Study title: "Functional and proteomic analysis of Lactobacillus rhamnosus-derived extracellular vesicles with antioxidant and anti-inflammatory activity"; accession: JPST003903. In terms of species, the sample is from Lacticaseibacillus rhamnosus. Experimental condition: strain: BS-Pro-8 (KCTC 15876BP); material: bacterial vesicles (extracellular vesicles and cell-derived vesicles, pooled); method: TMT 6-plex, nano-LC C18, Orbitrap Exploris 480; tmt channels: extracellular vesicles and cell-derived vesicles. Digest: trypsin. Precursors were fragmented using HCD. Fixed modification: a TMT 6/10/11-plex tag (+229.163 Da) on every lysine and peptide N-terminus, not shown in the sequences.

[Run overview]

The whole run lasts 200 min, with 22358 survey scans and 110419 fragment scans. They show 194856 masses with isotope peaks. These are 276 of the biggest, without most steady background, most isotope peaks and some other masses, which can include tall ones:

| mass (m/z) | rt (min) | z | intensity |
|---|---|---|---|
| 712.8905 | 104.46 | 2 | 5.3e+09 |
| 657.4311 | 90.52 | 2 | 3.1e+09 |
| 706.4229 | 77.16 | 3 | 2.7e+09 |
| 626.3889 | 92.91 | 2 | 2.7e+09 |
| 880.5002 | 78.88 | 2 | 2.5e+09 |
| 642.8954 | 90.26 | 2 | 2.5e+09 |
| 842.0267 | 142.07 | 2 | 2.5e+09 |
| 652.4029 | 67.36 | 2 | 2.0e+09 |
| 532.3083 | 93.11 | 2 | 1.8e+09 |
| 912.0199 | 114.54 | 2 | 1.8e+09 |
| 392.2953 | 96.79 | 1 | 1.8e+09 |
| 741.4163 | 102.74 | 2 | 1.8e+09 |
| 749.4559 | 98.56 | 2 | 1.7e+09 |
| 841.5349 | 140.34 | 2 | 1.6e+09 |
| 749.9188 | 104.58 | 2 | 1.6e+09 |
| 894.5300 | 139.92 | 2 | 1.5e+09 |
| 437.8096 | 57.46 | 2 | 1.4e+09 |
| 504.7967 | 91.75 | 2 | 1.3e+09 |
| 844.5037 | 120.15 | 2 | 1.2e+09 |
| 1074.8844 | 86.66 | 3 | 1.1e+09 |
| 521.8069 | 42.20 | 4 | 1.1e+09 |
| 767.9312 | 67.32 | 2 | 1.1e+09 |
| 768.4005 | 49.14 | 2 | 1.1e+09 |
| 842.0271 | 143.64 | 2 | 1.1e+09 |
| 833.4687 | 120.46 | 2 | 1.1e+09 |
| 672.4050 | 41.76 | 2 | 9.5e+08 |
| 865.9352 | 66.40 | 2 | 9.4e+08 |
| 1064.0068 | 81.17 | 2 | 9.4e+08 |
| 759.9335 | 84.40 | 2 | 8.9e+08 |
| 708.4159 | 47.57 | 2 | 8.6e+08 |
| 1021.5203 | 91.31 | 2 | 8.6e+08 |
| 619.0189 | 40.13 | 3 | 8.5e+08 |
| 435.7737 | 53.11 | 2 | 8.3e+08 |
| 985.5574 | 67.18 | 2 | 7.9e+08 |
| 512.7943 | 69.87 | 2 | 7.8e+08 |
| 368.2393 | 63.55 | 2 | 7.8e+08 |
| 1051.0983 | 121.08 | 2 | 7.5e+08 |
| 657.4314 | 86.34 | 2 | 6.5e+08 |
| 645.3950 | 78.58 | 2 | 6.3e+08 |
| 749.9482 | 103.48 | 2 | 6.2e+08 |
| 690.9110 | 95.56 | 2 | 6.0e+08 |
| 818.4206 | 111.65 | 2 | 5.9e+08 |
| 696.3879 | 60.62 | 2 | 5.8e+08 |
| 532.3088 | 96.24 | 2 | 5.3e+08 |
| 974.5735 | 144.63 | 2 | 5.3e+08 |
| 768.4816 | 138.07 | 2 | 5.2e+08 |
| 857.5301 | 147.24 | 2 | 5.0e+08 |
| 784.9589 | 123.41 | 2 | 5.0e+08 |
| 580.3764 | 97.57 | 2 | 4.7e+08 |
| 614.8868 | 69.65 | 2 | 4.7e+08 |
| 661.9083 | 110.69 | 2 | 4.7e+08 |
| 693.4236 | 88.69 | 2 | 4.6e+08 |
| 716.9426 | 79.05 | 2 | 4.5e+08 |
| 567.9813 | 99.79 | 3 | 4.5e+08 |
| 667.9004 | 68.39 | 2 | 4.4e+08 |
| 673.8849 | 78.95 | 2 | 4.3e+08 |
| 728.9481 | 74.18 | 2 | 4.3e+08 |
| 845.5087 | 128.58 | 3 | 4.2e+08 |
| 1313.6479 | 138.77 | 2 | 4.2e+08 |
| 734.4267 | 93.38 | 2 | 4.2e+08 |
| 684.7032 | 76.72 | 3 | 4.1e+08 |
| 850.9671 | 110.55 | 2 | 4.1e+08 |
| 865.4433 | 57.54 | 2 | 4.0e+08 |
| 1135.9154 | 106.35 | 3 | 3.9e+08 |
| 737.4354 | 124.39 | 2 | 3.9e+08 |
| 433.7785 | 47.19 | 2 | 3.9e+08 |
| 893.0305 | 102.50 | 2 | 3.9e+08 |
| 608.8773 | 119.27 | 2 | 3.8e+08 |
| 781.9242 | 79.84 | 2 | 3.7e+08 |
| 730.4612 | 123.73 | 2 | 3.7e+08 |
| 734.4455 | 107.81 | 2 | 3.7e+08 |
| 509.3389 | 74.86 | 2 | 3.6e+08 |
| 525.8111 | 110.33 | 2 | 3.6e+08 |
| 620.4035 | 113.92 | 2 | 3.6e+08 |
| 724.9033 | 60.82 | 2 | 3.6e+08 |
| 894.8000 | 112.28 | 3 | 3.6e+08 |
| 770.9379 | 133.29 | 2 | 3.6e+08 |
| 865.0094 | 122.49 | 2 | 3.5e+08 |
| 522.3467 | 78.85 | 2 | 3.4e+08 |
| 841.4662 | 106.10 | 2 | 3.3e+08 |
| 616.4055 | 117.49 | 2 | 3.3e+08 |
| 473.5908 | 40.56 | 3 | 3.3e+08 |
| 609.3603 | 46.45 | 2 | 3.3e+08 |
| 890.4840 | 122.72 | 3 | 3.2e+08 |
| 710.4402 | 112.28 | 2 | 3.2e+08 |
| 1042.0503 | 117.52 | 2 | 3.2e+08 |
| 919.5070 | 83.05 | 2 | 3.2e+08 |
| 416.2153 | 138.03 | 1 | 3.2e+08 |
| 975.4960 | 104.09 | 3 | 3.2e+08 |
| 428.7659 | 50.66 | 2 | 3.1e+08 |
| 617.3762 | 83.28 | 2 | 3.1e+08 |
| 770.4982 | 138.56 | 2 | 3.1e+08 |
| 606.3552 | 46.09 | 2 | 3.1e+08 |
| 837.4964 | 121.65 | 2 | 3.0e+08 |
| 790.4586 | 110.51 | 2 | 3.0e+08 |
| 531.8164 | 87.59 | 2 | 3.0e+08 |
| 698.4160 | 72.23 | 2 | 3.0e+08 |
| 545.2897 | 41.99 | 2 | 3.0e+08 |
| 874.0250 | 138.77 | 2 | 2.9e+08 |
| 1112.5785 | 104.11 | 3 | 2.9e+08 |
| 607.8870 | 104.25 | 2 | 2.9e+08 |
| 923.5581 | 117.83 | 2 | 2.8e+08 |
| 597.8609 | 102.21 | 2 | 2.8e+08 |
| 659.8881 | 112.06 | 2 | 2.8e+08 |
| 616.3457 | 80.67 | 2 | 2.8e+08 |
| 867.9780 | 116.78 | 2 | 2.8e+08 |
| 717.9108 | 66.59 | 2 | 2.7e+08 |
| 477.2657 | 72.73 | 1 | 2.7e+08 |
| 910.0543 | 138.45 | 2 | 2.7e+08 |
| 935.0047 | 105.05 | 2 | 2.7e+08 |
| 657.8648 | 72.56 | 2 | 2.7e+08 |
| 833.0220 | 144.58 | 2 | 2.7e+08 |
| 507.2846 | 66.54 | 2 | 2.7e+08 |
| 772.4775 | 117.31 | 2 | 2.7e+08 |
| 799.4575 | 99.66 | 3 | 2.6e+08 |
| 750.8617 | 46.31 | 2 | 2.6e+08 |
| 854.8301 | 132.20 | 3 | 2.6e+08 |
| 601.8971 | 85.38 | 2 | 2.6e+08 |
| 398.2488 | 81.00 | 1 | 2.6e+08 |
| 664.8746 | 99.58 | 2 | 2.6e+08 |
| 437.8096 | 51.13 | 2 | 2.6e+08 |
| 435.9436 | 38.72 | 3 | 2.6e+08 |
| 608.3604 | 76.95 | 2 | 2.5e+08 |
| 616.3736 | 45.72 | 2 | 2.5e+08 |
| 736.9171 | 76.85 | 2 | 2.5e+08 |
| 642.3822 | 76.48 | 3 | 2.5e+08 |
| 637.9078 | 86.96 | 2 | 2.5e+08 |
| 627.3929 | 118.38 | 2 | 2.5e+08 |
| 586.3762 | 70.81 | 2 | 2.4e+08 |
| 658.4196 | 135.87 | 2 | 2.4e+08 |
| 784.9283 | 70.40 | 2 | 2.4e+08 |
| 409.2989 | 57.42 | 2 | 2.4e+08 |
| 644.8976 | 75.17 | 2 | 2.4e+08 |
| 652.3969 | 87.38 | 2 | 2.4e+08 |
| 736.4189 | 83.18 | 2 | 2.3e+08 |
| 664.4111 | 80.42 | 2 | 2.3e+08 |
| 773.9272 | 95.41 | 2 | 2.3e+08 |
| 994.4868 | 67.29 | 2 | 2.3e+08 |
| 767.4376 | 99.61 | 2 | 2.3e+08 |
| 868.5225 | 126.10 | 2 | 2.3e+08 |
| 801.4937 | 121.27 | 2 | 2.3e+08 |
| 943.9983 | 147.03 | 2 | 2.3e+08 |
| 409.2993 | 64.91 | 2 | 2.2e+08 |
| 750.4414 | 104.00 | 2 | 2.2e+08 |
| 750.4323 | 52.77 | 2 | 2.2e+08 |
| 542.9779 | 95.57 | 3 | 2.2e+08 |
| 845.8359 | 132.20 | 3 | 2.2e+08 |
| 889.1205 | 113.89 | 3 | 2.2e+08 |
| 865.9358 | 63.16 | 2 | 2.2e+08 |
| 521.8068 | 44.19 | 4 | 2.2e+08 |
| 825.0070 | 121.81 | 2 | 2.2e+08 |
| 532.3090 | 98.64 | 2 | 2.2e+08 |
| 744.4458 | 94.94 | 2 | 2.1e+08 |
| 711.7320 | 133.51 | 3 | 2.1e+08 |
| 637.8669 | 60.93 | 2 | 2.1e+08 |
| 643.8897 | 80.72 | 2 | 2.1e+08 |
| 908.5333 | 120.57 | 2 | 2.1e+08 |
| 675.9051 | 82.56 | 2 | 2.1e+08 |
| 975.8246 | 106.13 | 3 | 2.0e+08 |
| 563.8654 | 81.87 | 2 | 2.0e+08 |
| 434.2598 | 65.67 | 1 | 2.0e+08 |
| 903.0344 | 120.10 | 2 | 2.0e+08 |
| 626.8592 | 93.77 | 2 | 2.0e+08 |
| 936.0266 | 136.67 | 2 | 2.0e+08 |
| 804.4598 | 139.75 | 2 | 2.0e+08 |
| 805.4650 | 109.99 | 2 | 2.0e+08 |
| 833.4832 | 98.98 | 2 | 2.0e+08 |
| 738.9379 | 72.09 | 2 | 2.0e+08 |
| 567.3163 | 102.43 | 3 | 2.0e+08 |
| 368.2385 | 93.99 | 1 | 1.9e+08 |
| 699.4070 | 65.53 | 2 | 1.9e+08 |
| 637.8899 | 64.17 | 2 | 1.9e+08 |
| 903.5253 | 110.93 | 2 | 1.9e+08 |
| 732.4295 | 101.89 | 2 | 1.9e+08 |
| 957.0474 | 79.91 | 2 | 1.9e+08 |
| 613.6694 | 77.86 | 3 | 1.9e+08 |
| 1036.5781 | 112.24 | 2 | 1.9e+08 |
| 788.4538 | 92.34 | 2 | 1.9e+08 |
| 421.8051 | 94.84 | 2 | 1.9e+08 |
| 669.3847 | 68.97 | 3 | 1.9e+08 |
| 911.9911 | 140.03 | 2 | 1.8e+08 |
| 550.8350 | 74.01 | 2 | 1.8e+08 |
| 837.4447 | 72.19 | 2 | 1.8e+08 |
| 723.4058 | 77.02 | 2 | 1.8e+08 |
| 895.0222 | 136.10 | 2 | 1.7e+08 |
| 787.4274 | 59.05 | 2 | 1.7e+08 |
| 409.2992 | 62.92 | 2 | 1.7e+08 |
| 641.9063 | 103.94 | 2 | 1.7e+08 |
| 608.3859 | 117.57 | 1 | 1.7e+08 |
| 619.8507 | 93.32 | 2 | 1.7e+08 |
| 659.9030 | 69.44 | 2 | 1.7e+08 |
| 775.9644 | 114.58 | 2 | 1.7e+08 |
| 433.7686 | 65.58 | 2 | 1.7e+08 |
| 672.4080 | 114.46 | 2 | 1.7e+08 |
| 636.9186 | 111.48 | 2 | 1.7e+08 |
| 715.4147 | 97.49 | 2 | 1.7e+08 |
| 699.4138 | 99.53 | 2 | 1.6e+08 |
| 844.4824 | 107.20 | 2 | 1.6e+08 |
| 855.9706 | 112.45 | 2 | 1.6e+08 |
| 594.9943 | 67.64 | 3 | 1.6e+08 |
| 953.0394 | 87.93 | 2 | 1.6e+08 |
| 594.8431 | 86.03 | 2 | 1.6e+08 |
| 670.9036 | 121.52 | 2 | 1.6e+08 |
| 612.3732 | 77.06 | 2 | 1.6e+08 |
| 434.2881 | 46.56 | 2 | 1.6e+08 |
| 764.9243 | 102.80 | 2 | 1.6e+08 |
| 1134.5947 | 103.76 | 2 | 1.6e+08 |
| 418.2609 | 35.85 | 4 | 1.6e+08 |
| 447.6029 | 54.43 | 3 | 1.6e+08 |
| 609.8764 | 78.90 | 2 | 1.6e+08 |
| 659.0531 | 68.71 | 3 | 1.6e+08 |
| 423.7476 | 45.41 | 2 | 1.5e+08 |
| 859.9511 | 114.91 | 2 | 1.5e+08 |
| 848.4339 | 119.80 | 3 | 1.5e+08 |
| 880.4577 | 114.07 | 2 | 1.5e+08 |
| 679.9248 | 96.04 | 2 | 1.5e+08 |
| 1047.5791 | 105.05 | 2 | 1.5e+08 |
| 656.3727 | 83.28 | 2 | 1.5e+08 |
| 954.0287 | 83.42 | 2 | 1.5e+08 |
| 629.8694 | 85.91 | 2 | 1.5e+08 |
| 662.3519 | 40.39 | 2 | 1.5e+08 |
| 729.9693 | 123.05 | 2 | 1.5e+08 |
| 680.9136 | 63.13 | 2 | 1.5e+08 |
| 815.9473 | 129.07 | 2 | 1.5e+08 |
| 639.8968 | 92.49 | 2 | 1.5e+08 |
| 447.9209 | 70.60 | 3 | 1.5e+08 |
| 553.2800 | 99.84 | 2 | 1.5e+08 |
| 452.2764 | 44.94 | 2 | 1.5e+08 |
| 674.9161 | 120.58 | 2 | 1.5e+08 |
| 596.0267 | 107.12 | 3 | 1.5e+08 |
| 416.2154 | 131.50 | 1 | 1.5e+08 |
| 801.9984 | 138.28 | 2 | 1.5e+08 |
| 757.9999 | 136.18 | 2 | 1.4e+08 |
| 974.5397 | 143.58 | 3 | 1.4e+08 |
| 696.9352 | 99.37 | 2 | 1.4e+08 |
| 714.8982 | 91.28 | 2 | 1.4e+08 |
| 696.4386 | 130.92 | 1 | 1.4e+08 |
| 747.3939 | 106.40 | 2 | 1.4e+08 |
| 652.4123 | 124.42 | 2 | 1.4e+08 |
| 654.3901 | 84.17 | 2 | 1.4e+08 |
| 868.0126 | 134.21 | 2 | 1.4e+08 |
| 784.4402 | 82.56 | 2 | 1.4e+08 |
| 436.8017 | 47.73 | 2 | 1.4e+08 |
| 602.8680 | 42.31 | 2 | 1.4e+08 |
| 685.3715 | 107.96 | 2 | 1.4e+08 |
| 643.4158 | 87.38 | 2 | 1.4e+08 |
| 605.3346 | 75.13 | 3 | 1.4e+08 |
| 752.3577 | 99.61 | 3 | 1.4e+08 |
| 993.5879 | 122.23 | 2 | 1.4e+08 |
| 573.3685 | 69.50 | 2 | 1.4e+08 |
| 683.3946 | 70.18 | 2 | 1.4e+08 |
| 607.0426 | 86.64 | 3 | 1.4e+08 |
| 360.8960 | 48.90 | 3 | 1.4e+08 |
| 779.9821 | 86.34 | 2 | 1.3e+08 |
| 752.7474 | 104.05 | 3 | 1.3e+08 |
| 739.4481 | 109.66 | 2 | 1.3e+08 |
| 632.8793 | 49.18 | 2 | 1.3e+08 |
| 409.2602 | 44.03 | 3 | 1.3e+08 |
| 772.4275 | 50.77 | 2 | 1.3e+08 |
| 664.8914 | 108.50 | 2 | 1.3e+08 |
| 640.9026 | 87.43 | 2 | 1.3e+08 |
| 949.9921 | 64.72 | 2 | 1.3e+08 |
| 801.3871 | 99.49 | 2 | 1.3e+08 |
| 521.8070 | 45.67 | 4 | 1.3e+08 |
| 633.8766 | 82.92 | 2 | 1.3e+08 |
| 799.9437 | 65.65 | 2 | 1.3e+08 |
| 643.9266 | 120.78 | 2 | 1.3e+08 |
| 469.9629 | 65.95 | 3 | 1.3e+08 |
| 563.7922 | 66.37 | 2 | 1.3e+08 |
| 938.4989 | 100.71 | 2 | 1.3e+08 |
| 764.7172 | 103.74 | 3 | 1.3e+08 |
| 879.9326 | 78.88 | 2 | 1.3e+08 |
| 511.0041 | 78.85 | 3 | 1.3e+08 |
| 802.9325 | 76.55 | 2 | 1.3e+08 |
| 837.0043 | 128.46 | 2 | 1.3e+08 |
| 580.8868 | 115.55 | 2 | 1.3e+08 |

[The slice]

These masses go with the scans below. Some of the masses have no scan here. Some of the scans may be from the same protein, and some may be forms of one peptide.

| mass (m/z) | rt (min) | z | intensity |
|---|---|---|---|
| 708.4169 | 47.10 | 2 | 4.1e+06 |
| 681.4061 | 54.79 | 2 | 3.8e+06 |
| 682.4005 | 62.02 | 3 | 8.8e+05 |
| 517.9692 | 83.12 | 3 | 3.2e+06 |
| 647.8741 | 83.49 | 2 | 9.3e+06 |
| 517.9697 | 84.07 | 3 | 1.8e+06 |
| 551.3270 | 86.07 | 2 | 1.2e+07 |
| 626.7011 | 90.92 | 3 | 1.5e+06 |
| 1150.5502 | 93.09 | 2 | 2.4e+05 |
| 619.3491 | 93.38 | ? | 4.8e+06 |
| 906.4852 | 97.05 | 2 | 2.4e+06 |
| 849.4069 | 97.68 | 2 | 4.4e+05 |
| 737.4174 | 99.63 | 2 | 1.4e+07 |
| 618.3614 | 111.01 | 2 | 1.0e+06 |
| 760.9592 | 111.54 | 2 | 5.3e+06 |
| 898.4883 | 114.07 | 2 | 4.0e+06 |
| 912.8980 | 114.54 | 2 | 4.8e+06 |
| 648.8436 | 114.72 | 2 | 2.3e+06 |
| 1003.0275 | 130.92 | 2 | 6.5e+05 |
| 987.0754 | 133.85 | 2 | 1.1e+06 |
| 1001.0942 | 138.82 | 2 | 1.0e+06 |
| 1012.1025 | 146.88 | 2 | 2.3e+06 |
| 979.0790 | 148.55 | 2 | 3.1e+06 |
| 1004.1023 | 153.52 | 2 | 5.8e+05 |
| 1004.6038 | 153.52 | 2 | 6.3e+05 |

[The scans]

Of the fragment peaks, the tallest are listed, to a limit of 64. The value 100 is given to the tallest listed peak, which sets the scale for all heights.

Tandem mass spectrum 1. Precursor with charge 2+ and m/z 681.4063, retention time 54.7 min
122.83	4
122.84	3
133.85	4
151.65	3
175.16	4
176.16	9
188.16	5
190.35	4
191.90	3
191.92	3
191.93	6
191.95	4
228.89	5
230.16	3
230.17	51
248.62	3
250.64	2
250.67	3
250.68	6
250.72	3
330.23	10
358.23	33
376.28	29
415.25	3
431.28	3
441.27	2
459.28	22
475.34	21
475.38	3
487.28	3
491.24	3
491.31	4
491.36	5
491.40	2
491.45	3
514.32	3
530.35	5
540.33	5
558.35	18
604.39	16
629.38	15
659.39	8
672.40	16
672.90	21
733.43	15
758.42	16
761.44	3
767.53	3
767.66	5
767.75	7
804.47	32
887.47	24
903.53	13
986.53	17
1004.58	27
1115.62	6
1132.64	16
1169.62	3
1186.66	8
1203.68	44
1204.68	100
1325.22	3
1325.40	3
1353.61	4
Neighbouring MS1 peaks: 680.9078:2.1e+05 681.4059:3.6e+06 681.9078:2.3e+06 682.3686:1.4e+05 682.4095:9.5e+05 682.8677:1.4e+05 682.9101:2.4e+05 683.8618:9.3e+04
Peak labels:
- 376.28: y1 +K
- 475.34: y2 +V
- 604.39: y3 +E
- 733.43: y4 +E
- 804.47: y5 +A
- 903.53: y6 +V
- 1004.58: y7 +T
- 358.23: b1 +Q
- 459.28: b2 +T
- 558.35: b3 +V
- 629.38: b4 +A
- 758.42: b5 +E
- 887.47: b6 +E
- 986.53: b7 +V
- 441.27: b2-H2O
- 540.33: b3-H2O
- 330.23: a1
- 431.28: a2
- 530.35: a3
- 672.40: p-H2O 2+
- 672.90: p-NH3 2+
- 230.17: intact tag
Leading candidate: QTVAEEVK
Est. probability: 99%
From: Hemolysin (BWR10_10640, A0AAX0JZF3)

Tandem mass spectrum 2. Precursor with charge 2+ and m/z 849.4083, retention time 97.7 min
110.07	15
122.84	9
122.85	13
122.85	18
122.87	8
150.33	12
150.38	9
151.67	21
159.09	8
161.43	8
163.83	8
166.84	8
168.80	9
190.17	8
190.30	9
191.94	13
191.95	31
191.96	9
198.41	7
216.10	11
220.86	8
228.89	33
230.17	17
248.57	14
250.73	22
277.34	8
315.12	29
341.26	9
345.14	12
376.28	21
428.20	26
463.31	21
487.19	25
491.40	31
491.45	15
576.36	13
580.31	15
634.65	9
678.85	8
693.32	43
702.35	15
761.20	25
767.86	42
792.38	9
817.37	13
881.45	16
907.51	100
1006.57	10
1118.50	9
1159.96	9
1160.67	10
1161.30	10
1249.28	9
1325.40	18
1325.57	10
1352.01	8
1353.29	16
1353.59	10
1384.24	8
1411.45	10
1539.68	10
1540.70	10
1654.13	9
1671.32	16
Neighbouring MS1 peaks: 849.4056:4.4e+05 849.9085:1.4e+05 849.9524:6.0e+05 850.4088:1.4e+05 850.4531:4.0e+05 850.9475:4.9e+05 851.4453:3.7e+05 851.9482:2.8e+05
Peak labels:
- 580.31: y4
- 881.45: y7 +VSD
- 1353.59: y11
- 702.35: b4
- 817.37: b5 +D
- 1118.50: b8 +VSD
- 230.17: intact tag
Leading candidate: DEIDDVSDEYIR
Est. probability: 55%
From: Hemolysin (BWR10_10640, A0AAX0JZF3), if the peptide is right

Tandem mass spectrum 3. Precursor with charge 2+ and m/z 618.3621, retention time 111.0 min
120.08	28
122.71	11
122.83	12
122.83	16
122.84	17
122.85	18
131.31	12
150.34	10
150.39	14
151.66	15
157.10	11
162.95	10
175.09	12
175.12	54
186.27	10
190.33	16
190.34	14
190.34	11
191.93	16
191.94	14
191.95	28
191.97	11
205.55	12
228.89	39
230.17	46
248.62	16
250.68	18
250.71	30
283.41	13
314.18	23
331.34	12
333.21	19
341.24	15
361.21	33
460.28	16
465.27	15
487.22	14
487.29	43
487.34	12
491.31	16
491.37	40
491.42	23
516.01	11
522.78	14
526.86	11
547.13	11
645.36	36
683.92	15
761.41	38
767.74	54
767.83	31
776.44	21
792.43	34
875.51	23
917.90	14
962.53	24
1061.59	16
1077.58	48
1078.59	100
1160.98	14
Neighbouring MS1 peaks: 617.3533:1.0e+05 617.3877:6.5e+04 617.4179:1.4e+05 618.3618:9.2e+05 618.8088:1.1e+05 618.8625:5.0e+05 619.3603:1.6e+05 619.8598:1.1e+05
Peak labels:
- 175.12: y1 +R
- 776.44: y7
- 875.51: y8 +V
- 361.21: b1 +M
- 460.28: b2 +V
- 645.36: b4 +NA
- 792.43: b5 +F
- 962.53: b7 +IG
- 1061.59: b8 +V
- 314.18: y3-NH3
- 333.21: a1
- 120.08: immonium F
- 230.17: intact tag
Leading candidate: MVNAFIGVR
Est. probability: 99%
From: Glycine--tRNA ligase beta subunit (glyS, A0A7X2J5A0)

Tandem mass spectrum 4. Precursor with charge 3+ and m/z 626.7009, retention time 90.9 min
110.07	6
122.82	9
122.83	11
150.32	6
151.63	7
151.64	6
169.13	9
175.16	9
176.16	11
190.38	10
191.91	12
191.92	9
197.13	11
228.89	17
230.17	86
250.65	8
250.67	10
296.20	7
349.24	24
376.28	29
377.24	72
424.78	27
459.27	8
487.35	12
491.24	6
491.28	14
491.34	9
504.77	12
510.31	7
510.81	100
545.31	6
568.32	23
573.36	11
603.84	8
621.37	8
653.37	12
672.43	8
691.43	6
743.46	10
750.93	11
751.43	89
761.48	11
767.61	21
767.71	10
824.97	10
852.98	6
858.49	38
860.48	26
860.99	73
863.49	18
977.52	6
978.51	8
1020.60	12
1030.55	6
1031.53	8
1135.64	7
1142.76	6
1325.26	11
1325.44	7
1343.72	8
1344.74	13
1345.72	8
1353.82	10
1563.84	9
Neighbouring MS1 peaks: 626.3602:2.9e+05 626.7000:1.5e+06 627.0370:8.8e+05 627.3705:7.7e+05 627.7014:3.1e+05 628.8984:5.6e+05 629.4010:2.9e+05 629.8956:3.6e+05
Peak labels:
- 376.28: y1 +K
- 424.78: y3 2+ +KD
- 1020.60: y5 +GD
- 510.81: y5 2+
- 1135.64: y6 +N(+0.98)
- 568.32: y6 2+
- 603.84: y7 2+ +A
- 653.37: y8 2+ +V
- 751.43: y10 2+ +PV
- 377.24: b1 +F
- 573.36: b3 +PV
- 672.43: b4 +V
- 743.46: b5 +A
- 858.49: b6 +N(+0.98)
- 349.24: a1
- 169.13: internal PV-CO
- 197.13: internal PV
- 296.20: internal PVV
- 230.17: intact tag
Leading candidate: FPVVAN(+0.98)GDKDK
Est. probability: 99%
From: Hemolysin (BWR10_10640, A0AAX0JZF3)

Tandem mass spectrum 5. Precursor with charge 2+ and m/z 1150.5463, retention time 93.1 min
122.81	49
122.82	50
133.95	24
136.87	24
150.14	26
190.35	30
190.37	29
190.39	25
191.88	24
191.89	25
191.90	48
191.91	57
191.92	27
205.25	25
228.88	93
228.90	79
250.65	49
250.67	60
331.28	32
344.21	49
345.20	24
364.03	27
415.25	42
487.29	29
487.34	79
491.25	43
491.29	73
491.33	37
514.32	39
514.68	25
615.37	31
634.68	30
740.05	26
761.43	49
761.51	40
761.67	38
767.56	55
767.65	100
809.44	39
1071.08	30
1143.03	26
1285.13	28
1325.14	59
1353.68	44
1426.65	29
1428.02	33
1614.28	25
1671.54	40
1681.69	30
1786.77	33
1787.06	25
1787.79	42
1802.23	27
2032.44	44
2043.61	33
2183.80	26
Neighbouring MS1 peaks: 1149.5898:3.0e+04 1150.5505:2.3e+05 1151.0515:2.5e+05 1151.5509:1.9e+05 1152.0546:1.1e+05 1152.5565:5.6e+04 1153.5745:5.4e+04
Peak labels:
- 809.44: y6
- 1426.65: y11
- 1786.77: y15
- 344.21: b1 +N
- 415.25: b2 +A
- 514.32: b3 +V
- 615.37: b4 +T
Leading candidate: NAVTSGDMEQNDVIYMQR
Est. probability: 80%
From: Hemolysin (BWR10_10640, A0AAX0JZF3), if the peptide is right

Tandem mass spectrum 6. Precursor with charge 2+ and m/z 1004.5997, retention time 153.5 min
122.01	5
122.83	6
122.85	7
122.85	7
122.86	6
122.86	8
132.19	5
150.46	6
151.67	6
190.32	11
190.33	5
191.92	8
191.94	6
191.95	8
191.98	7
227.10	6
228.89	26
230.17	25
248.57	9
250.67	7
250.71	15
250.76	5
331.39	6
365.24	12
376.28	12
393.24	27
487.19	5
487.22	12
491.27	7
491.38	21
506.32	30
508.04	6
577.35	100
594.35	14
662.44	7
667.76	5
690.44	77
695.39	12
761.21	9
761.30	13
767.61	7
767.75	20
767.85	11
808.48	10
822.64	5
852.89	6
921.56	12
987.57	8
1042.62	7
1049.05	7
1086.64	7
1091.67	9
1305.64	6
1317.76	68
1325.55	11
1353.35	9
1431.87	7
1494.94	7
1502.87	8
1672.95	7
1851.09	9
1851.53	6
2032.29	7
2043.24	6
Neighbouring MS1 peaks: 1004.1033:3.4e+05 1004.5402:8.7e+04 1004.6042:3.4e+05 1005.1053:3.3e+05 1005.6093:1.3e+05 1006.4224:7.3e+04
Peak labels:
- 376.28: y1 +K
- 594.35: y3 +SM
- 695.39: y4 +T
- 808.48: y5 +I
- 921.56: y6 +L
- 1091.67: y8 +AV
- 1317.76: y10 +PE
- 393.24: b1 +Y
- 506.32: b2 +L
- 577.35: b3 +A
- 690.44: b4 +I
- 987.57: b7 +PEA
- 1086.64: b8 +V
- 365.24: a1
- 662.44: a4
- 227.10: internal PE
- 230.17: intact tag
Leading candidate: YLAIPEAVLITSMK as its M+1 isotope
Est. probability: 99%
From: Glycine--tRNA ligase beta subunit (glyS, A0A7X2J5A0)

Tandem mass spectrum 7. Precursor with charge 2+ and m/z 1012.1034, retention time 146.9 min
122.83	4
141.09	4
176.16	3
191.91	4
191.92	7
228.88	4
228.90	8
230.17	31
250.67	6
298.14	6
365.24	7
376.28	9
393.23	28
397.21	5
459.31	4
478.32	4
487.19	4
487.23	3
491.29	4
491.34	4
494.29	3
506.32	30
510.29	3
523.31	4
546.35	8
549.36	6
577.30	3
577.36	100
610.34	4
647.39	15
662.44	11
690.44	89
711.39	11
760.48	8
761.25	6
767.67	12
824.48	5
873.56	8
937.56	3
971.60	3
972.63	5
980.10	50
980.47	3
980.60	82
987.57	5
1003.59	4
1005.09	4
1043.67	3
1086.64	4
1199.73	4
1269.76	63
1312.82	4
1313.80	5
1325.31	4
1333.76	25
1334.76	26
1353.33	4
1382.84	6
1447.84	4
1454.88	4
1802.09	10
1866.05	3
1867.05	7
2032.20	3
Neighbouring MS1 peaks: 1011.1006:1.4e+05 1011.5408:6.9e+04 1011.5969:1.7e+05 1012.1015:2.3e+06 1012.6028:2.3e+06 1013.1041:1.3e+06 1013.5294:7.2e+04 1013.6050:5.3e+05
Peak labels:
- 376.28: y1 +K
- 523.31: y2 +M(+15.99)
- 610.34: y3 +S
- 711.39: y4 +T
- 824.48: y5 +I
- 937.56: y6 +L
- 1333.76: y10
- 393.23: b1 +Y
- 506.32: b2 +L
- 577.36: b3 +A
- 690.44: b4 +I
- 987.57: b7 +PEA
- 1086.64: b8 +V
- 1199.73: b9 +L
- 1312.82: b10 +I
- 459.31: y2-CH4SO
- 546.35: y3-CH4SO
- 647.39: y4-CH4SO
- 760.48: y5-CH4SO
- 873.56: y6-CH4SO
- 972.63: y7-CH4SO
- 1043.67: y8-CH4SO
- 1269.76: y10-CH4SO
- 1382.84: y11-CH4SO
- 365.24: a1
- 478.32: a2
- 549.36: a3
- 662.44: a4
- 980.10: p-CH4SO 2+
- 1003.59: p-NH3 2+
- 298.14: internal PEA
- 397.21: internal PEAV
- 510.29: internal PEAVL
- 230.17: intact tag
- 980.60: p-CH4SO 2+ iso1
- 1334.76: y10 iso1
Leading candidate: YLAIPEAVLITSM(+15.99)K
Est. probability: 99%
From: Glycine--tRNA ligase beta subunit (glyS, A0A7X2J5A0)

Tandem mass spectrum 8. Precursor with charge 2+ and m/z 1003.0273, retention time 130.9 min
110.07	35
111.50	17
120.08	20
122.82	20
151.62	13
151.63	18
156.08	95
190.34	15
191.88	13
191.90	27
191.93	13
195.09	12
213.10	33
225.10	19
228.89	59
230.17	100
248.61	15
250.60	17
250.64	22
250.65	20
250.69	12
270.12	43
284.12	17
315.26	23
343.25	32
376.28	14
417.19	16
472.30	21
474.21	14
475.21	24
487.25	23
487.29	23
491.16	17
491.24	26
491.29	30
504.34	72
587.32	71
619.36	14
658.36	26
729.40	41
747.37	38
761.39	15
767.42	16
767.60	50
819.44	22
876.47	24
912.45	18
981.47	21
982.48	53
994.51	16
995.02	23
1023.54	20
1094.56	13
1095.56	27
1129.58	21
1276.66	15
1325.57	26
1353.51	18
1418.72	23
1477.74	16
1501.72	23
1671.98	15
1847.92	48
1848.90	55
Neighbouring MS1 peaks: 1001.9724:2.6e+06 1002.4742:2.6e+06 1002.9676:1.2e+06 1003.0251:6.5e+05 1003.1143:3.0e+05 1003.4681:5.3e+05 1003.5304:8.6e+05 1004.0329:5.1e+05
Peak labels:
- 376.28: y1 +K
- 504.34: y2 +Q
- 619.36: y3 +D
- 819.44: y5 +AE
- 1129.58: y7 +FY
- 1276.66: y8 +F
- 1418.72: y10 +AA
- 343.25: b1 +L
- 472.30: b2 +E
- 587.32: b3 +D
- 658.36: b4 +A
- 729.40: b5 +A
- 876.47: b6 +F
- 1023.54: b7 +F
- 1501.72: b11
- 315.26: a1
- 994.51: p-NH3 2+
- 120.08: immonium F
- 230.17: intact tag
Leading candidate: LEDAAFFYAEDQK
Est. probability: 90%
From: Glycine--tRNA ligase beta subunit (glyS, A0A7X2J5A0)

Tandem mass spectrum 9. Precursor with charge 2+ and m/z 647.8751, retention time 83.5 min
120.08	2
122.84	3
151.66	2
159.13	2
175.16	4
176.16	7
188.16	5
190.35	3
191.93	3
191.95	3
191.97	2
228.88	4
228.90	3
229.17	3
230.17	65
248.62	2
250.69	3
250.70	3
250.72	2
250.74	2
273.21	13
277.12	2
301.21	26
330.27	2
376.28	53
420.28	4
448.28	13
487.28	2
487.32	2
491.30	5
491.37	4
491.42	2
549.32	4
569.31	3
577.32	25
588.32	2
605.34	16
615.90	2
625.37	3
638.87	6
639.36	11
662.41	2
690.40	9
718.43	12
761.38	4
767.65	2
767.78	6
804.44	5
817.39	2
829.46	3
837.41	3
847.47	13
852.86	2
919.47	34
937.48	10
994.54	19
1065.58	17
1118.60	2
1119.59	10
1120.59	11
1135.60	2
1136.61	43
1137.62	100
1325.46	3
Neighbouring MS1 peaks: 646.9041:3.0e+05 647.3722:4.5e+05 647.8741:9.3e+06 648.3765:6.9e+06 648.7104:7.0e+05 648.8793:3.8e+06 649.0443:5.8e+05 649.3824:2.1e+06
Peak labels:
- 376.28: y1 +K
- 491.30: y2 +D
- 605.34: y3 +N
- 718.43: y4 +L
- 847.47: y5 +E
- 994.54: y6 +F
- 301.21: b1 +A
- 448.28: b2 +F
- 577.32: b3 +E
- 690.40: b4 +L
- 804.44: b5 +N
- 919.47: b6 +D
- 588.32: y3-NH3
- 829.46: y5-H2O
- 273.21: a1
- 420.28: a2
- 549.32: a3
- 662.41: a4
- 638.87: p-H2O 2+
- 639.36: p-NH3 2+
- 277.12: internal FE
- 120.08: immonium F
- 230.17: intact tag
Leading candidate: AFELNDK
Est. probability: 99%
From: Hemolysin (BWR10_10640, A0AAX0JZF3)

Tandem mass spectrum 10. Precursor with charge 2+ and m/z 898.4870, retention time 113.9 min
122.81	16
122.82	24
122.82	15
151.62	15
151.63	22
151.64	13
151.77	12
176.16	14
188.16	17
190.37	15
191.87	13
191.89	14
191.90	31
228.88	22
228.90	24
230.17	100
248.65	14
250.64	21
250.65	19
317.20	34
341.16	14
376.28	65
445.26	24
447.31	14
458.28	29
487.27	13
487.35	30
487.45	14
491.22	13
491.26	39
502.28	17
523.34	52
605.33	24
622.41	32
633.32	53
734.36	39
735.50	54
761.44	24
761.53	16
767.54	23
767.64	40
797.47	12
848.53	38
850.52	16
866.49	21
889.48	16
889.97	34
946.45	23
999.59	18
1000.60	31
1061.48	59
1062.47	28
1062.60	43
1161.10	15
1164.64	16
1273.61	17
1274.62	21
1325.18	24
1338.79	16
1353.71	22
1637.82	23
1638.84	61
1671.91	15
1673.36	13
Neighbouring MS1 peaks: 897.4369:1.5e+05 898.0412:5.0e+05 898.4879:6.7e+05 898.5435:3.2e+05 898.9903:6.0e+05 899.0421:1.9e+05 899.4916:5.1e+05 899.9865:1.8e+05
Peak labels:
- 376.28: y1 +K
- 523.34: y2 +F
- 622.41: y3 +V
- 735.50: y4 +I
- 850.52: y5 +D
- 1062.60: y7 +PD
- 317.20: b1 +S
- 445.26: b2 +Q
- 502.28: b3 +G
- 633.32: b4 +M
- 734.36: b5 +T
- 946.45: b7 +PD
- 1061.48: b8 +D
- 1273.61: b10 +IV
- 605.33: a4
- 889.48: p-H2O 2+
- 889.97: p-NH3 2+
- 230.17: intact tag
- 1274.62: b10 iso1
Leading candidate: SQGMTPDDIVFK
Est. probability: 99%
From: Glycine--tRNA ligase beta subunit (glyS, A0A7X2J5A0)

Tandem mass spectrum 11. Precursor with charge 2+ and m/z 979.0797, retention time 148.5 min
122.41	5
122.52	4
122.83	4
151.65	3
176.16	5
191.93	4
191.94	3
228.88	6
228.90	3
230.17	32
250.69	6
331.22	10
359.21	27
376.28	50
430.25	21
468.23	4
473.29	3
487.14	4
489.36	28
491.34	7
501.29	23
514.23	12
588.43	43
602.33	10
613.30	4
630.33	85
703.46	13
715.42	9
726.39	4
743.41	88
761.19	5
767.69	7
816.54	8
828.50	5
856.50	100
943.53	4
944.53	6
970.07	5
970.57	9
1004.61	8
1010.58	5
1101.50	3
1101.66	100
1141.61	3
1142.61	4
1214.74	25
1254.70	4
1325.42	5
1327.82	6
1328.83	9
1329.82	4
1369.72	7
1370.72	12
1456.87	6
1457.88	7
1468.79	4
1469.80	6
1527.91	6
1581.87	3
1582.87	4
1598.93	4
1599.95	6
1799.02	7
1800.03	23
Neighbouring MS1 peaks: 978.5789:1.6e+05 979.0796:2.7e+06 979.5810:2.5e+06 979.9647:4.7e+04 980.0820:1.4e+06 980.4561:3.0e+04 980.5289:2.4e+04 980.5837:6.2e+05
Peak labels:
- 376.28: y1 +K
- 489.36: y2 +I
- 588.43: y3 +V
- 703.46: y4 +D
- 816.54: y5 +L
- 1004.61: y7 +GM
- 1101.66: y8 +P
- 1214.74: y9 +L
- 1327.82: y10 +I
- 1456.87: y11 +E
- 1527.91: y12 +A
- 1598.93: y13 +A
- 359.21: b1 +E
- 430.25: b2 +A
- 501.29: b3 +A
- 630.33: b4 +E
- 743.41: b5 +I
- 856.50: b6 +L
- 1010.58: b8 +PG
- 1141.61: b9 +M
- 1254.70: b10 +L
- 1369.72: b11 +D
- 1468.79: b12 +V
- 1581.87: b13 +I
- 331.22: a1
- 473.29: a3
- 602.33: a4
- 715.42: a5
- 828.50: a6
- 970.07: p-H2O 2+
- 514.23: internal PGMLD
- 613.30: internal PGMLDV
- 230.17: intact tag
- 970.57: p-H2O 2+ iso1
- 1142.61: b9 iso1
- 1370.72: b11 iso1
- 1457.88: y11 iso1
- 1469.80: b12 iso1
- 1582.87: b13 iso1
- 1599.95: y13 iso1
Leading candidate: EAAEILPGMLDVIK
Est. probability: 99%
From: Glycine--tRNA ligase beta subunit (glyS, A0A7X2J5A0)

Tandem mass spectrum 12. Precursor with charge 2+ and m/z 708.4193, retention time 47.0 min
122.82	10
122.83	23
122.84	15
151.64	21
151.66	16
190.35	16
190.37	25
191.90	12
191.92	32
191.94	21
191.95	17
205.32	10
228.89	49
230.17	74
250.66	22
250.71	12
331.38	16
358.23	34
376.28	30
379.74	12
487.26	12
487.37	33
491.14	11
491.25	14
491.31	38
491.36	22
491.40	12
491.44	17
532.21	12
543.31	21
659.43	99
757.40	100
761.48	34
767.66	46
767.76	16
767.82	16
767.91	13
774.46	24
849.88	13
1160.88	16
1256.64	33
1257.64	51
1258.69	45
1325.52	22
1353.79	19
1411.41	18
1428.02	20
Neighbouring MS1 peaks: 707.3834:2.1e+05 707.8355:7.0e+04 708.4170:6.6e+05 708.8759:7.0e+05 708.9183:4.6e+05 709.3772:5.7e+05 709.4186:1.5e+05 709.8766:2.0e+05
Peak labels:
- 376.28: y1 +K
- 659.43: y4 +PSV
- 774.46: y5 +D
- 358.23: b1 +Q
- 543.31: b3 +GQ
- 757.40: b5 +VD
- 230.17: intact tag
Leading candidate: QGQVDPSVK
Est. probability: 70%
From: Hemolysin (BWR10_10640, A0AAX0JZF3), if the peptide is right

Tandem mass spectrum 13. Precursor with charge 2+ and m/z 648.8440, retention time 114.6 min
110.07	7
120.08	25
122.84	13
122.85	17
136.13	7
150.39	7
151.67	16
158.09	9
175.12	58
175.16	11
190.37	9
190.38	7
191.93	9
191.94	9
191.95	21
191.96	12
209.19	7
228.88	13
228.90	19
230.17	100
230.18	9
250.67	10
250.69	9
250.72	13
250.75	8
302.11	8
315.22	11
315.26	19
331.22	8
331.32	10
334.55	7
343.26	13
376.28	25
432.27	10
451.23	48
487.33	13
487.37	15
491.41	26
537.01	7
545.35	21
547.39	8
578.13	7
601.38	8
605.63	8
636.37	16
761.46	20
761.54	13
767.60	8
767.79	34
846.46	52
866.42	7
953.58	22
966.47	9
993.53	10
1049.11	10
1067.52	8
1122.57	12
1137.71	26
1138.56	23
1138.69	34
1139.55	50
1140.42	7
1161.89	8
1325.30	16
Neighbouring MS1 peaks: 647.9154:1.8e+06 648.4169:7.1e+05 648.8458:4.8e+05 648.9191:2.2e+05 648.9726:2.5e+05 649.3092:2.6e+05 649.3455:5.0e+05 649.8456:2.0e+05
Peak labels:
- 175.12: y1 +R
- 451.23: y3 +FE
- 966.47: y7
- 331.22: b1 +T
- 432.27: b2 +T
- 545.35: b3 +L
- 846.46: b5 +WD
- 993.53: b6 +F
- 1122.57: b7 +E
- 158.09: y1-NH3
- 120.08: immonium F
- 230.17: intact tag
Leading candidate: TTLWDFER
Est. probability: 99%
From: Hemolysin (BWR10_10640, A0AAX0JZF3)

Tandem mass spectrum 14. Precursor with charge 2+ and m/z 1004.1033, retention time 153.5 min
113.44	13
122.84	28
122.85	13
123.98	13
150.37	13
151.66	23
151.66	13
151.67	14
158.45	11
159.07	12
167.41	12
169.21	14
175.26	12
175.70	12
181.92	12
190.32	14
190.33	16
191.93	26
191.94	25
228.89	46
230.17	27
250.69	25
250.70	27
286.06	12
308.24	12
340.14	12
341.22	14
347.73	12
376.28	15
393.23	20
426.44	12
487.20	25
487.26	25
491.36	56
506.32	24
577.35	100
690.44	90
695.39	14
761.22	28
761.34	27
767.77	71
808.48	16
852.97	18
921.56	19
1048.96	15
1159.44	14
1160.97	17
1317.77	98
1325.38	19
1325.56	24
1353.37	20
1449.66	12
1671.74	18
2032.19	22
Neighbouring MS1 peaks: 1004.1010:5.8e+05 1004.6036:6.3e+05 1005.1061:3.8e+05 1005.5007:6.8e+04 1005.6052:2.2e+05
Relative to scan 7, this peptide measures about 16.00 Da lighter. Recurring here: scan 7's b1, b2, b3, b4 and y1. Moved by the same mass: that scan's y4 to 695.39, y5 to 808.48, y6 to 921.56, y10 to 1317.77.
Peak labels:
- 376.28: y1 +K
- 695.39: y4 +TSM
- 808.48: y5 +I
- 921.56: y6 +L
- 1317.77: y10
- 393.23: b1 +Y
- 506.32: b2 +L
- 577.35: b3 +A
- 690.44: b4 +I
- 230.17: intact tag
Leading candidate: YLAIPEAVLITSMK
Est. probability: 99%
From: Glycine--tRNA ligase beta subunit (glyS, A0A7X2J5A0)

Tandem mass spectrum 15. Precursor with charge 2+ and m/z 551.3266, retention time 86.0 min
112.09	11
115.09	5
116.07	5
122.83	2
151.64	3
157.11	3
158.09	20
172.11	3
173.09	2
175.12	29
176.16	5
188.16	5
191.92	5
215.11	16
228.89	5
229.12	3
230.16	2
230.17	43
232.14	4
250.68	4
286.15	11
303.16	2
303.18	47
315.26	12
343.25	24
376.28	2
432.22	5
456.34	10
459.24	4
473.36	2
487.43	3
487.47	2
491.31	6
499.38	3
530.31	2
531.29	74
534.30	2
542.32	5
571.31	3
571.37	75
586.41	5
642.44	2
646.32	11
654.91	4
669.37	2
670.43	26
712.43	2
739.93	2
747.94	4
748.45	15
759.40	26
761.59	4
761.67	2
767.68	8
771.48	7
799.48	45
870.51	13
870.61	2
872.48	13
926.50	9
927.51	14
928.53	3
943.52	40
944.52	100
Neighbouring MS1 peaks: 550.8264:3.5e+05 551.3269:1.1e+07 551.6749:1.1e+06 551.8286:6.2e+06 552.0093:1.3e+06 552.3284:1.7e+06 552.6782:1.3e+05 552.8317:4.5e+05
Peak labels:
- 175.12: y1 +R
- 232.14: y2 +G
- 303.18: y3 +A
- 432.22: y4 +E
- 531.29: y5 +V
- 646.32: y6 +D
- 759.40: y7 +L
- 343.25: b1 +L
- 456.34: b2 +L
- 571.37: b3 +D
- 670.43: b4 +V
- 799.48: b5 +E
- 870.51: b6 +A
- 157.11: y1-H2O
- 158.09: y1-NH3
- 215.11: y2-NH3
- 286.15: y3-NH3
- 315.26: a1
- 642.44: a4
- 771.48: a5
- 542.32: p-H2O 2+
- 229.12: internal LD
- 112.09: immonium R-NH3
- 230.17: intact tag
Leading candidate: LLDVEAGR
Est. probability: 99%
From: Glycine--tRNA ligase beta subunit (glyS, A0A7X2J5A0)

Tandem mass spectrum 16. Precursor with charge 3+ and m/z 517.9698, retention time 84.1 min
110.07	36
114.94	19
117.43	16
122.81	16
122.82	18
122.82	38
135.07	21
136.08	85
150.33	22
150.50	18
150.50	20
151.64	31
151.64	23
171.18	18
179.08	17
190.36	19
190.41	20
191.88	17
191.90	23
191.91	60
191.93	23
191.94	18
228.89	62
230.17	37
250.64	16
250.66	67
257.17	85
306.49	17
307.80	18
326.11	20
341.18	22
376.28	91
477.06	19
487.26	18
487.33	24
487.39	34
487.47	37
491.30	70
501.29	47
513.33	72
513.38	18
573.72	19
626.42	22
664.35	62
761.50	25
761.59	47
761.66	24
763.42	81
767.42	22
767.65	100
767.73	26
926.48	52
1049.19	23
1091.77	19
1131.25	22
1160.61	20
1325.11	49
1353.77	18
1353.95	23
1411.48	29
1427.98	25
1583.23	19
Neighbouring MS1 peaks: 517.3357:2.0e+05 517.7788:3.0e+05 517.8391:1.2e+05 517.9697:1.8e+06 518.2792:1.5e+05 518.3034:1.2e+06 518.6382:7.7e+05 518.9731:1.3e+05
Peak labels:
- 376.28: y1 +K
- 513.33: y2 +H
- 257.17: y2 2+
- 626.42: y3 +L
- 501.29: b3 +GVD
- 664.35: b4 +Y
- 763.42: b5 +V
- 926.48: b6 +Y
- 110.07: immonium H
- 136.08: immonium Y
- 230.17: intact tag
Leading candidate: GVDYVYLHK
Est. probability: 99%
From: Glycine--tRNA ligase beta subunit (glyS, A0A7X2J5A0)

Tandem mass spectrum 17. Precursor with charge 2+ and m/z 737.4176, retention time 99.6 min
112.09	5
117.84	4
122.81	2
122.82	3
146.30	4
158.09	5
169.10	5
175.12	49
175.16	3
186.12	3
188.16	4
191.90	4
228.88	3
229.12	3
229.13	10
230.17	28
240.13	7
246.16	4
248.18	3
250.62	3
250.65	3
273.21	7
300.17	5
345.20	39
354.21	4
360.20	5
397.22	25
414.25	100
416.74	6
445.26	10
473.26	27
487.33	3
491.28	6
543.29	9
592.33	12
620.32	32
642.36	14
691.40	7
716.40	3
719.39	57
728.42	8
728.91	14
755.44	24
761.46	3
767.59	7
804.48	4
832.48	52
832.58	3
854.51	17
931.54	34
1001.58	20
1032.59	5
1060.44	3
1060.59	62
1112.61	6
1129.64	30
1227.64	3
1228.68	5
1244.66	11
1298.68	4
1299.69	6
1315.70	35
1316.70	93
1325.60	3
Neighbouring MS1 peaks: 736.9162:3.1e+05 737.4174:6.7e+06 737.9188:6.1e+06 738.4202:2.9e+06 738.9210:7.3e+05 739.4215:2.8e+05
Peak labels:
- 175.12: y1 +R
- 246.16: y2 +A
- 414.25: y4 +PA
- 543.29: y5 +E
- 642.36: y6 +V
- 755.44: y7 +I
- 854.51: y8 +V
- 1001.58: y9 +F
- 1129.64: y10 +Q
- 345.20: b1 +D
- 473.26: b2 +Q
- 620.32: b3 +F
- 719.39: b4 +V
- 832.48: b5 +I
- 931.54: b6 +V
- 1060.59: b7 +E
- 1228.68: b9 +PA
- 158.09: y1-NH3
- 229.13: y2-NH3
- 300.17: y3-NH3
- 397.22: y4-NH3
- 1112.61: y10-NH3
- 445.26: a2
- 592.33: a3
- 691.40: a4
- 804.48: a5
- 1032.59: a7
- 728.42: p-H2O 2+
- 728.91: p-NH3 2+
- 169.10: internal PA
- 229.12: internal VE
- 240.13: internal PAA
- 112.09: immonium R-NH3
- 230.17: intact tag
Leading candidate: DQFVIVEPAAR
Est. probability: 99%
From: Glycine--tRNA ligase beta subunit (glyS, A0A7X2J5A0)

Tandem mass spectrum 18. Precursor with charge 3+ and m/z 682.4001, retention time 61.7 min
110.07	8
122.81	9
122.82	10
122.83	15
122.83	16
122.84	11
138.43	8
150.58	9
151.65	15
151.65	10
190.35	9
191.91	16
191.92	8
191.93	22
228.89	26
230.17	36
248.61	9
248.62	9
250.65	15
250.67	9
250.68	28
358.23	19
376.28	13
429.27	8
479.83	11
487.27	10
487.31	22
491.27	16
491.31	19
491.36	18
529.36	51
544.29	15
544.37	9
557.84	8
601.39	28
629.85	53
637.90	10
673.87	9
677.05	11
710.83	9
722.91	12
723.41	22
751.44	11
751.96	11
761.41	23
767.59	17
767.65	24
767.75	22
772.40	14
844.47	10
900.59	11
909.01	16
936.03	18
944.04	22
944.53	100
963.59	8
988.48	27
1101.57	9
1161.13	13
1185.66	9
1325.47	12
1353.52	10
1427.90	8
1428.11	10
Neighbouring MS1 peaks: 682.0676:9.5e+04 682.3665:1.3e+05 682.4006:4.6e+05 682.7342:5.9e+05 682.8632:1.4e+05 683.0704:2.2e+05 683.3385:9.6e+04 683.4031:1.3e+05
Peak labels:
- 376.28: y1 +K
- 544.37: y3 +PA
- 601.39: y4 +G
- 479.83: y5 2+ +K
- 529.36: y6 2+ +V
- 358.23: b1 +Q
- 429.27: b2 +A
- 544.29: b3 +D
- 772.40: b5 +VE
- 988.48: b7 +TD
- 722.91: b9 2+ +VK
- 230.17: intact tag
Leading candidate: QADVETDVKGPAK
Est. probability: 99%
From: Glycine--tRNA ligase beta subunit (glyS, A0A7X2J5A0)

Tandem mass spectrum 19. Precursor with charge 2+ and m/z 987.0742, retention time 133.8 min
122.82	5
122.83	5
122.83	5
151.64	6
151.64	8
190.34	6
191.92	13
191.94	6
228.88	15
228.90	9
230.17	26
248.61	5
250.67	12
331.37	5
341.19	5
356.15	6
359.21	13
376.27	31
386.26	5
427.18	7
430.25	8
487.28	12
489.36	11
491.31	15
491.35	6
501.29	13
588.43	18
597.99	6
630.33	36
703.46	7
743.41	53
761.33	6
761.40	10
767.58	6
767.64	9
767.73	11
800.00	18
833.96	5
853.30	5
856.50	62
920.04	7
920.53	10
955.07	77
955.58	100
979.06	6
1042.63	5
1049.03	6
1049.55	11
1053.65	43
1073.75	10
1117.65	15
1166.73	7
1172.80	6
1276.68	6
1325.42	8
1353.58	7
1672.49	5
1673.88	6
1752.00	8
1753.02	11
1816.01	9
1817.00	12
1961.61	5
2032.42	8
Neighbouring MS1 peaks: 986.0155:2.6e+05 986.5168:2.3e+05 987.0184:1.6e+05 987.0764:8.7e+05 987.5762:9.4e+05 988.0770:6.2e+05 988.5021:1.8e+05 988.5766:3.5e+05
Against scan 11, this peptide measures about 15.99 Da heavier. The peaks in common include that scan's b3, b4, b5, b6, y1, y2, y3 and y4. Shifted by that mass: scan 11's y8 to 1117.65.
Peak labels:
- 376.27: y1 +K
- 489.36: y2 +I
- 588.43: y3 +V
- 703.46: y4 +D
- 1117.65: y8
- 359.21: b1 +E
- 430.25: b2 +A
- 501.29: b3 +A
- 630.33: b4 +E
- 743.41: b5 +I
- 856.50: b6 +L
- 1053.65: y8-CH4SO
- 1166.73: y9-CH4SO
- 955.07: p-CH4SO 2+
- 230.17: intact tag
- 955.58: p-CH4SO 2+ iso1
Leading candidate: EAAEILPGM(+15.99)LDVIK
Est. probability: 99%
From: Glycine--tRNA ligase beta subunit (glyS, A0A7X2J5A0)

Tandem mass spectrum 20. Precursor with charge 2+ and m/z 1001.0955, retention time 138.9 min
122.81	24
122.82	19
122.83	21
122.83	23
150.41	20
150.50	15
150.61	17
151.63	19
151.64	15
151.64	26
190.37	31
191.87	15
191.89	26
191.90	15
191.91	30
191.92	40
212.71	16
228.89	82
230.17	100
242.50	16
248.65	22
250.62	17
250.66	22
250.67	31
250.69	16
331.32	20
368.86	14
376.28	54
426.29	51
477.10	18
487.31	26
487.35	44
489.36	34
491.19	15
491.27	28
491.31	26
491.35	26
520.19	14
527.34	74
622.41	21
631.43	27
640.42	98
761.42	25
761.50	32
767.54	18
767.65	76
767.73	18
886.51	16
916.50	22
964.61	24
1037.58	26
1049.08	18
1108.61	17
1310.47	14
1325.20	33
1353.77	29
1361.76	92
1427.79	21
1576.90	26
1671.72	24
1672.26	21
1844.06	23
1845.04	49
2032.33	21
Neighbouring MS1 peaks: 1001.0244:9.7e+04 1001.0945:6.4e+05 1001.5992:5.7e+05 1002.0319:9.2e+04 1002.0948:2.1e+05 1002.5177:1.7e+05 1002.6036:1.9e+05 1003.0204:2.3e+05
Peak labels:
- 376.28: y1 +K
- 489.36: y2 +L
- 631.43: y4 +AA
- 964.61: y7 +AYV
- 1361.76: y11
- 426.29: b2 +PV
- 527.34: b3 +T
- 640.42: b4 +L
- 1037.58: b8
- 1108.61: b9 +A
- 622.41: b4-H2O
- 230.17: intact tag
Leading candidate: PVTLPNADAYVAALK
Est. probability: 99%
From: Glycine--tRNA ligase beta subunit (glyS, A0A7X2J5A0)

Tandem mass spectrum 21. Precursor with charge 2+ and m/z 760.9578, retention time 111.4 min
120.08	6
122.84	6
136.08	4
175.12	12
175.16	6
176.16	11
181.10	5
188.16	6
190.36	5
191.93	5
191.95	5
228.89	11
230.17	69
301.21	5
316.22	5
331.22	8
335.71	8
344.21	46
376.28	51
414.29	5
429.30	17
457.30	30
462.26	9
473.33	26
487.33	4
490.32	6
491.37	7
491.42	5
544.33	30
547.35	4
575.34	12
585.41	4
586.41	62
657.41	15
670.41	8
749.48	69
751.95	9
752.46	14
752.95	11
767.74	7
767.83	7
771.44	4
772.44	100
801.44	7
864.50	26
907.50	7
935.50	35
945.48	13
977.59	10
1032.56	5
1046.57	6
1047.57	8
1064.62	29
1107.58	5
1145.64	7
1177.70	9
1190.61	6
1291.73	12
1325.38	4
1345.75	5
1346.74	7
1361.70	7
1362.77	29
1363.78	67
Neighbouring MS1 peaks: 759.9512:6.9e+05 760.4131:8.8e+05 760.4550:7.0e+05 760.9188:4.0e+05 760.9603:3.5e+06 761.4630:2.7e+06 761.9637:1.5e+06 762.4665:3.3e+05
Peak labels:
- 376.28: y1 +K
- 586.41: y3 +PI
- 749.48: y4 +Y
- 864.50: y5 +D
- 977.59: y6 +I
- 1064.62: y7 +S
- 1177.70: y8 +I
- 344.21: b1 +N
- 457.30: b2 +I
- 544.33: b3 +S
- 657.41: b4 +I
- 772.44: b5 +D
- 935.50: b6 +Y
- 1032.56: b7 +P
- 1145.64: b8 +I
- 316.22: a1
- 429.30: a2
- 907.50: a6
- 751.95: p-H2O 2+
- 136.08: immonium Y
- 230.17: intact tag
- 752.46: p-H2O 2+ iso1
Leading candidate: NISIDYPIK
Est. probability: 99%
From: Hemolysin (BWR10_10640, A0AAX0JZF3)

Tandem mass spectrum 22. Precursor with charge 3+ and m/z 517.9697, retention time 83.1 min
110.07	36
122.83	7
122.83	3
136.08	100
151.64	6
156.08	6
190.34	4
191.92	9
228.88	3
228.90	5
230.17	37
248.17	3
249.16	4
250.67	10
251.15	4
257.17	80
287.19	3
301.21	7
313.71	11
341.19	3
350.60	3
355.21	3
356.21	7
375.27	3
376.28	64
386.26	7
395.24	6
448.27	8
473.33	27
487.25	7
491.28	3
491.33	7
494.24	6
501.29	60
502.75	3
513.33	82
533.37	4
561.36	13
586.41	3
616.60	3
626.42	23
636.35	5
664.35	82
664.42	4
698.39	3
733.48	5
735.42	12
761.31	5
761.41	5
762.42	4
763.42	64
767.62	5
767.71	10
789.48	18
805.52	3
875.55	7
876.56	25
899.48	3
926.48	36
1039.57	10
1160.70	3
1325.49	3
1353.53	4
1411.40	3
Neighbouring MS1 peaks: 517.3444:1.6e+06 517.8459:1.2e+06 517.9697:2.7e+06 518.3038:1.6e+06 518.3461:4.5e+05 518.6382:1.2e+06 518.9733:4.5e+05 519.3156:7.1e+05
Same precursor as scan 16. Shared peaks include that scan's b3, b4, b5, b6, y1, y2, y2 2+ and y3.
Peak labels:
- 376.28: y1 +K
- 513.33: y2 +H
- 257.17: y2 2+
- 626.42: y3 +L
- 313.71: y3 2+
- 789.48: y4 +Y
- 395.24: y4 2+
- 287.19: b1 +G
- 386.26: b2 +V
- 501.29: b3 +D
- 664.35: b4 +Y
- 763.42: b5 +V
- 926.48: b6 +Y
- 1039.57: b7 +L
- 636.35: a4
- 735.42: a5
- 251.15: internal LH
- 110.07: immonium H
- 136.08: immonium Y
- 230.17: intact tag
Leading candidate: GVDYVYLHK
Est. probability: 99%
From: Glycine--tRNA ligase beta subunit (glyS, A0A7X2J5A0)

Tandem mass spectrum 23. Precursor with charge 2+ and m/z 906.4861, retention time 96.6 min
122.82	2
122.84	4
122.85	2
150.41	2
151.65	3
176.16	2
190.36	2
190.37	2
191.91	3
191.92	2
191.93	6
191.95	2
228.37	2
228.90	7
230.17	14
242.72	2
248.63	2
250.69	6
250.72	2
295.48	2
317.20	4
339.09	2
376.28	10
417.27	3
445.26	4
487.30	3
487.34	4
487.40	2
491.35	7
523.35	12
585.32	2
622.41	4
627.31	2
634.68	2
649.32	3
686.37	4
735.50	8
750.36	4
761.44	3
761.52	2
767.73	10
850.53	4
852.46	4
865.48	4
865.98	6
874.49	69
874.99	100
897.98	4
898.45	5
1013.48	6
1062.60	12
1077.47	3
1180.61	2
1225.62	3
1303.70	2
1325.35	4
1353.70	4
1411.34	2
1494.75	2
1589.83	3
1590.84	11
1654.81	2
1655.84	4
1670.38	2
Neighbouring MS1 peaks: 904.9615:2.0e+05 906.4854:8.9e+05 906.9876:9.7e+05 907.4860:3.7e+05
Relative to scan 10, the neutral mass is about 16.00 Da heavier. The peaks in common include scan 10's b1, b2, y1, y2, y3, y4, y5 and y7. Moved by the same mass: that scan's b4 to 649.32, b5 to 750.36, b8 to 1077.47.
Peak labels:
- 376.28: y1 +K
- 523.35: y2 +F
- 622.41: y3 +V
- 735.50: y4 +I
- 850.53: y5 +D
- 1062.60: y7 +PD
- 317.20: b1 +S
- 445.26: b2 +Q
- 649.32: b4 +GM(+15.99)
- 750.36: b5 +T
- 1077.47: b8 +PDD
- 585.32: b4-CH4SO
- 686.37: b5-CH4SO
- 898.45: b7-CH4SO
- 1013.48: b8-CH4SO
- 1225.62: b10-CH4SO
- 417.27: a2
- 874.49: p-CH4SO 2+
- 230.17: intact tag
- 874.99: p-CH4SO 2+ iso1
Leading candidate: SQGM(+15.99)TPDDIVFK
Est. probability: 99%
From: Glycine--tRNA ligase beta subunit (glyS, A0A7X2J5A0)

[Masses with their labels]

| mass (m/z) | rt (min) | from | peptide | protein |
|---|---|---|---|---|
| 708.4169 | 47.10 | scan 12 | QGQVDPSVK (uncertain) | Hemolysin (A0AAX0JZF3), if the peptide is right |
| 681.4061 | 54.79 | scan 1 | QTVAEEVK | Hemolysin (A0AAX0JZF3) |
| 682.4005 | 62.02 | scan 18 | QADVETDVKGPAK | glyS |
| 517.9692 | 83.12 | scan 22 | GVDYVYLHK | glyS |
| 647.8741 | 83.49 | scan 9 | AFELNDK | Hemolysin (A0AAX0JZF3) |
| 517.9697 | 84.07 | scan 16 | GVDYVYLHK | glyS |
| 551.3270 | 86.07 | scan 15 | LLDVEAGR | glyS |
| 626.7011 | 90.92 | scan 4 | FPVVAN(+0.98)GDKDK | Hemolysin (A0AAX0JZF3) |
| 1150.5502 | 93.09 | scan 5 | NAVTSGDMEQNDVIYMQR (uncertain) | Hemolysin (A0AAX0JZF3), if the peptide is right |
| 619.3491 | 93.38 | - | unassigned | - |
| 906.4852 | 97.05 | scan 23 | SQGM(+15.99)TPDDIVFK | glyS |
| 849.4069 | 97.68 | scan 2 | DEIDDVSDEYIR (uncertain) | Hemolysin (A0AAX0JZF3), if the peptide is right |
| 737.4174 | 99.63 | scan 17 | DQFVIVEPAAR | glyS |
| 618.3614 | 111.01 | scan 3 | MVNAFIGVR | glyS |
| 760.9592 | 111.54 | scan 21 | NISIDYPIK | Hemolysin (A0AAX0JZF3) |
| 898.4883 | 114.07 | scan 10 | SQGMTPDDIVFK | glyS |
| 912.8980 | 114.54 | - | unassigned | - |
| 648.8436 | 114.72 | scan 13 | TTLWDFER | Hemolysin (A0AAX0JZF3) |
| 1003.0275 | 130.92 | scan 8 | LEDAAFFYAEDQK | glyS |
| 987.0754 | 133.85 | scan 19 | EAAEILPGM(+15.99)LDVIK | glyS |
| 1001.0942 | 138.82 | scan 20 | PVTLPNADAYVAALK | glyS |
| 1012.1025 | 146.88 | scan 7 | YLAIPEAVLITSM(+15.99)K | glyS |
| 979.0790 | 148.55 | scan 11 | EAAEILPGMLDVIK | glyS |
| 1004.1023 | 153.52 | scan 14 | YLAIPEAVLITSMK | glyS |
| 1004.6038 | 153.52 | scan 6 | YLAIPEAVLITSMK as its M+1 isotope | glyS |

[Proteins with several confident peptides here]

- Scans 1, 4, 9, 13 and 21: 5 peptides of Hemolysin (BWR10_10640, A0AAX0JZF3). These scans cover residues 134-142, 217-223, 259-269, 375-382 and 447-454 of its 462 residues. Scans 2, 5 and 12 may belong here too.
- Scans 3, 6, 7, 8, 10, 11, 14, 15, 16, 17, 18, 19, 20, 22 and 23: 10 peptides of Glycine--tRNA ligase beta subunit (glyS, A0A7X2J5A0). These scans cover residues 64-76, 96-107, 111-119, 125-138, 175-182, 193-218, 265-278, 293-301 and 323-335 of its 689 residues.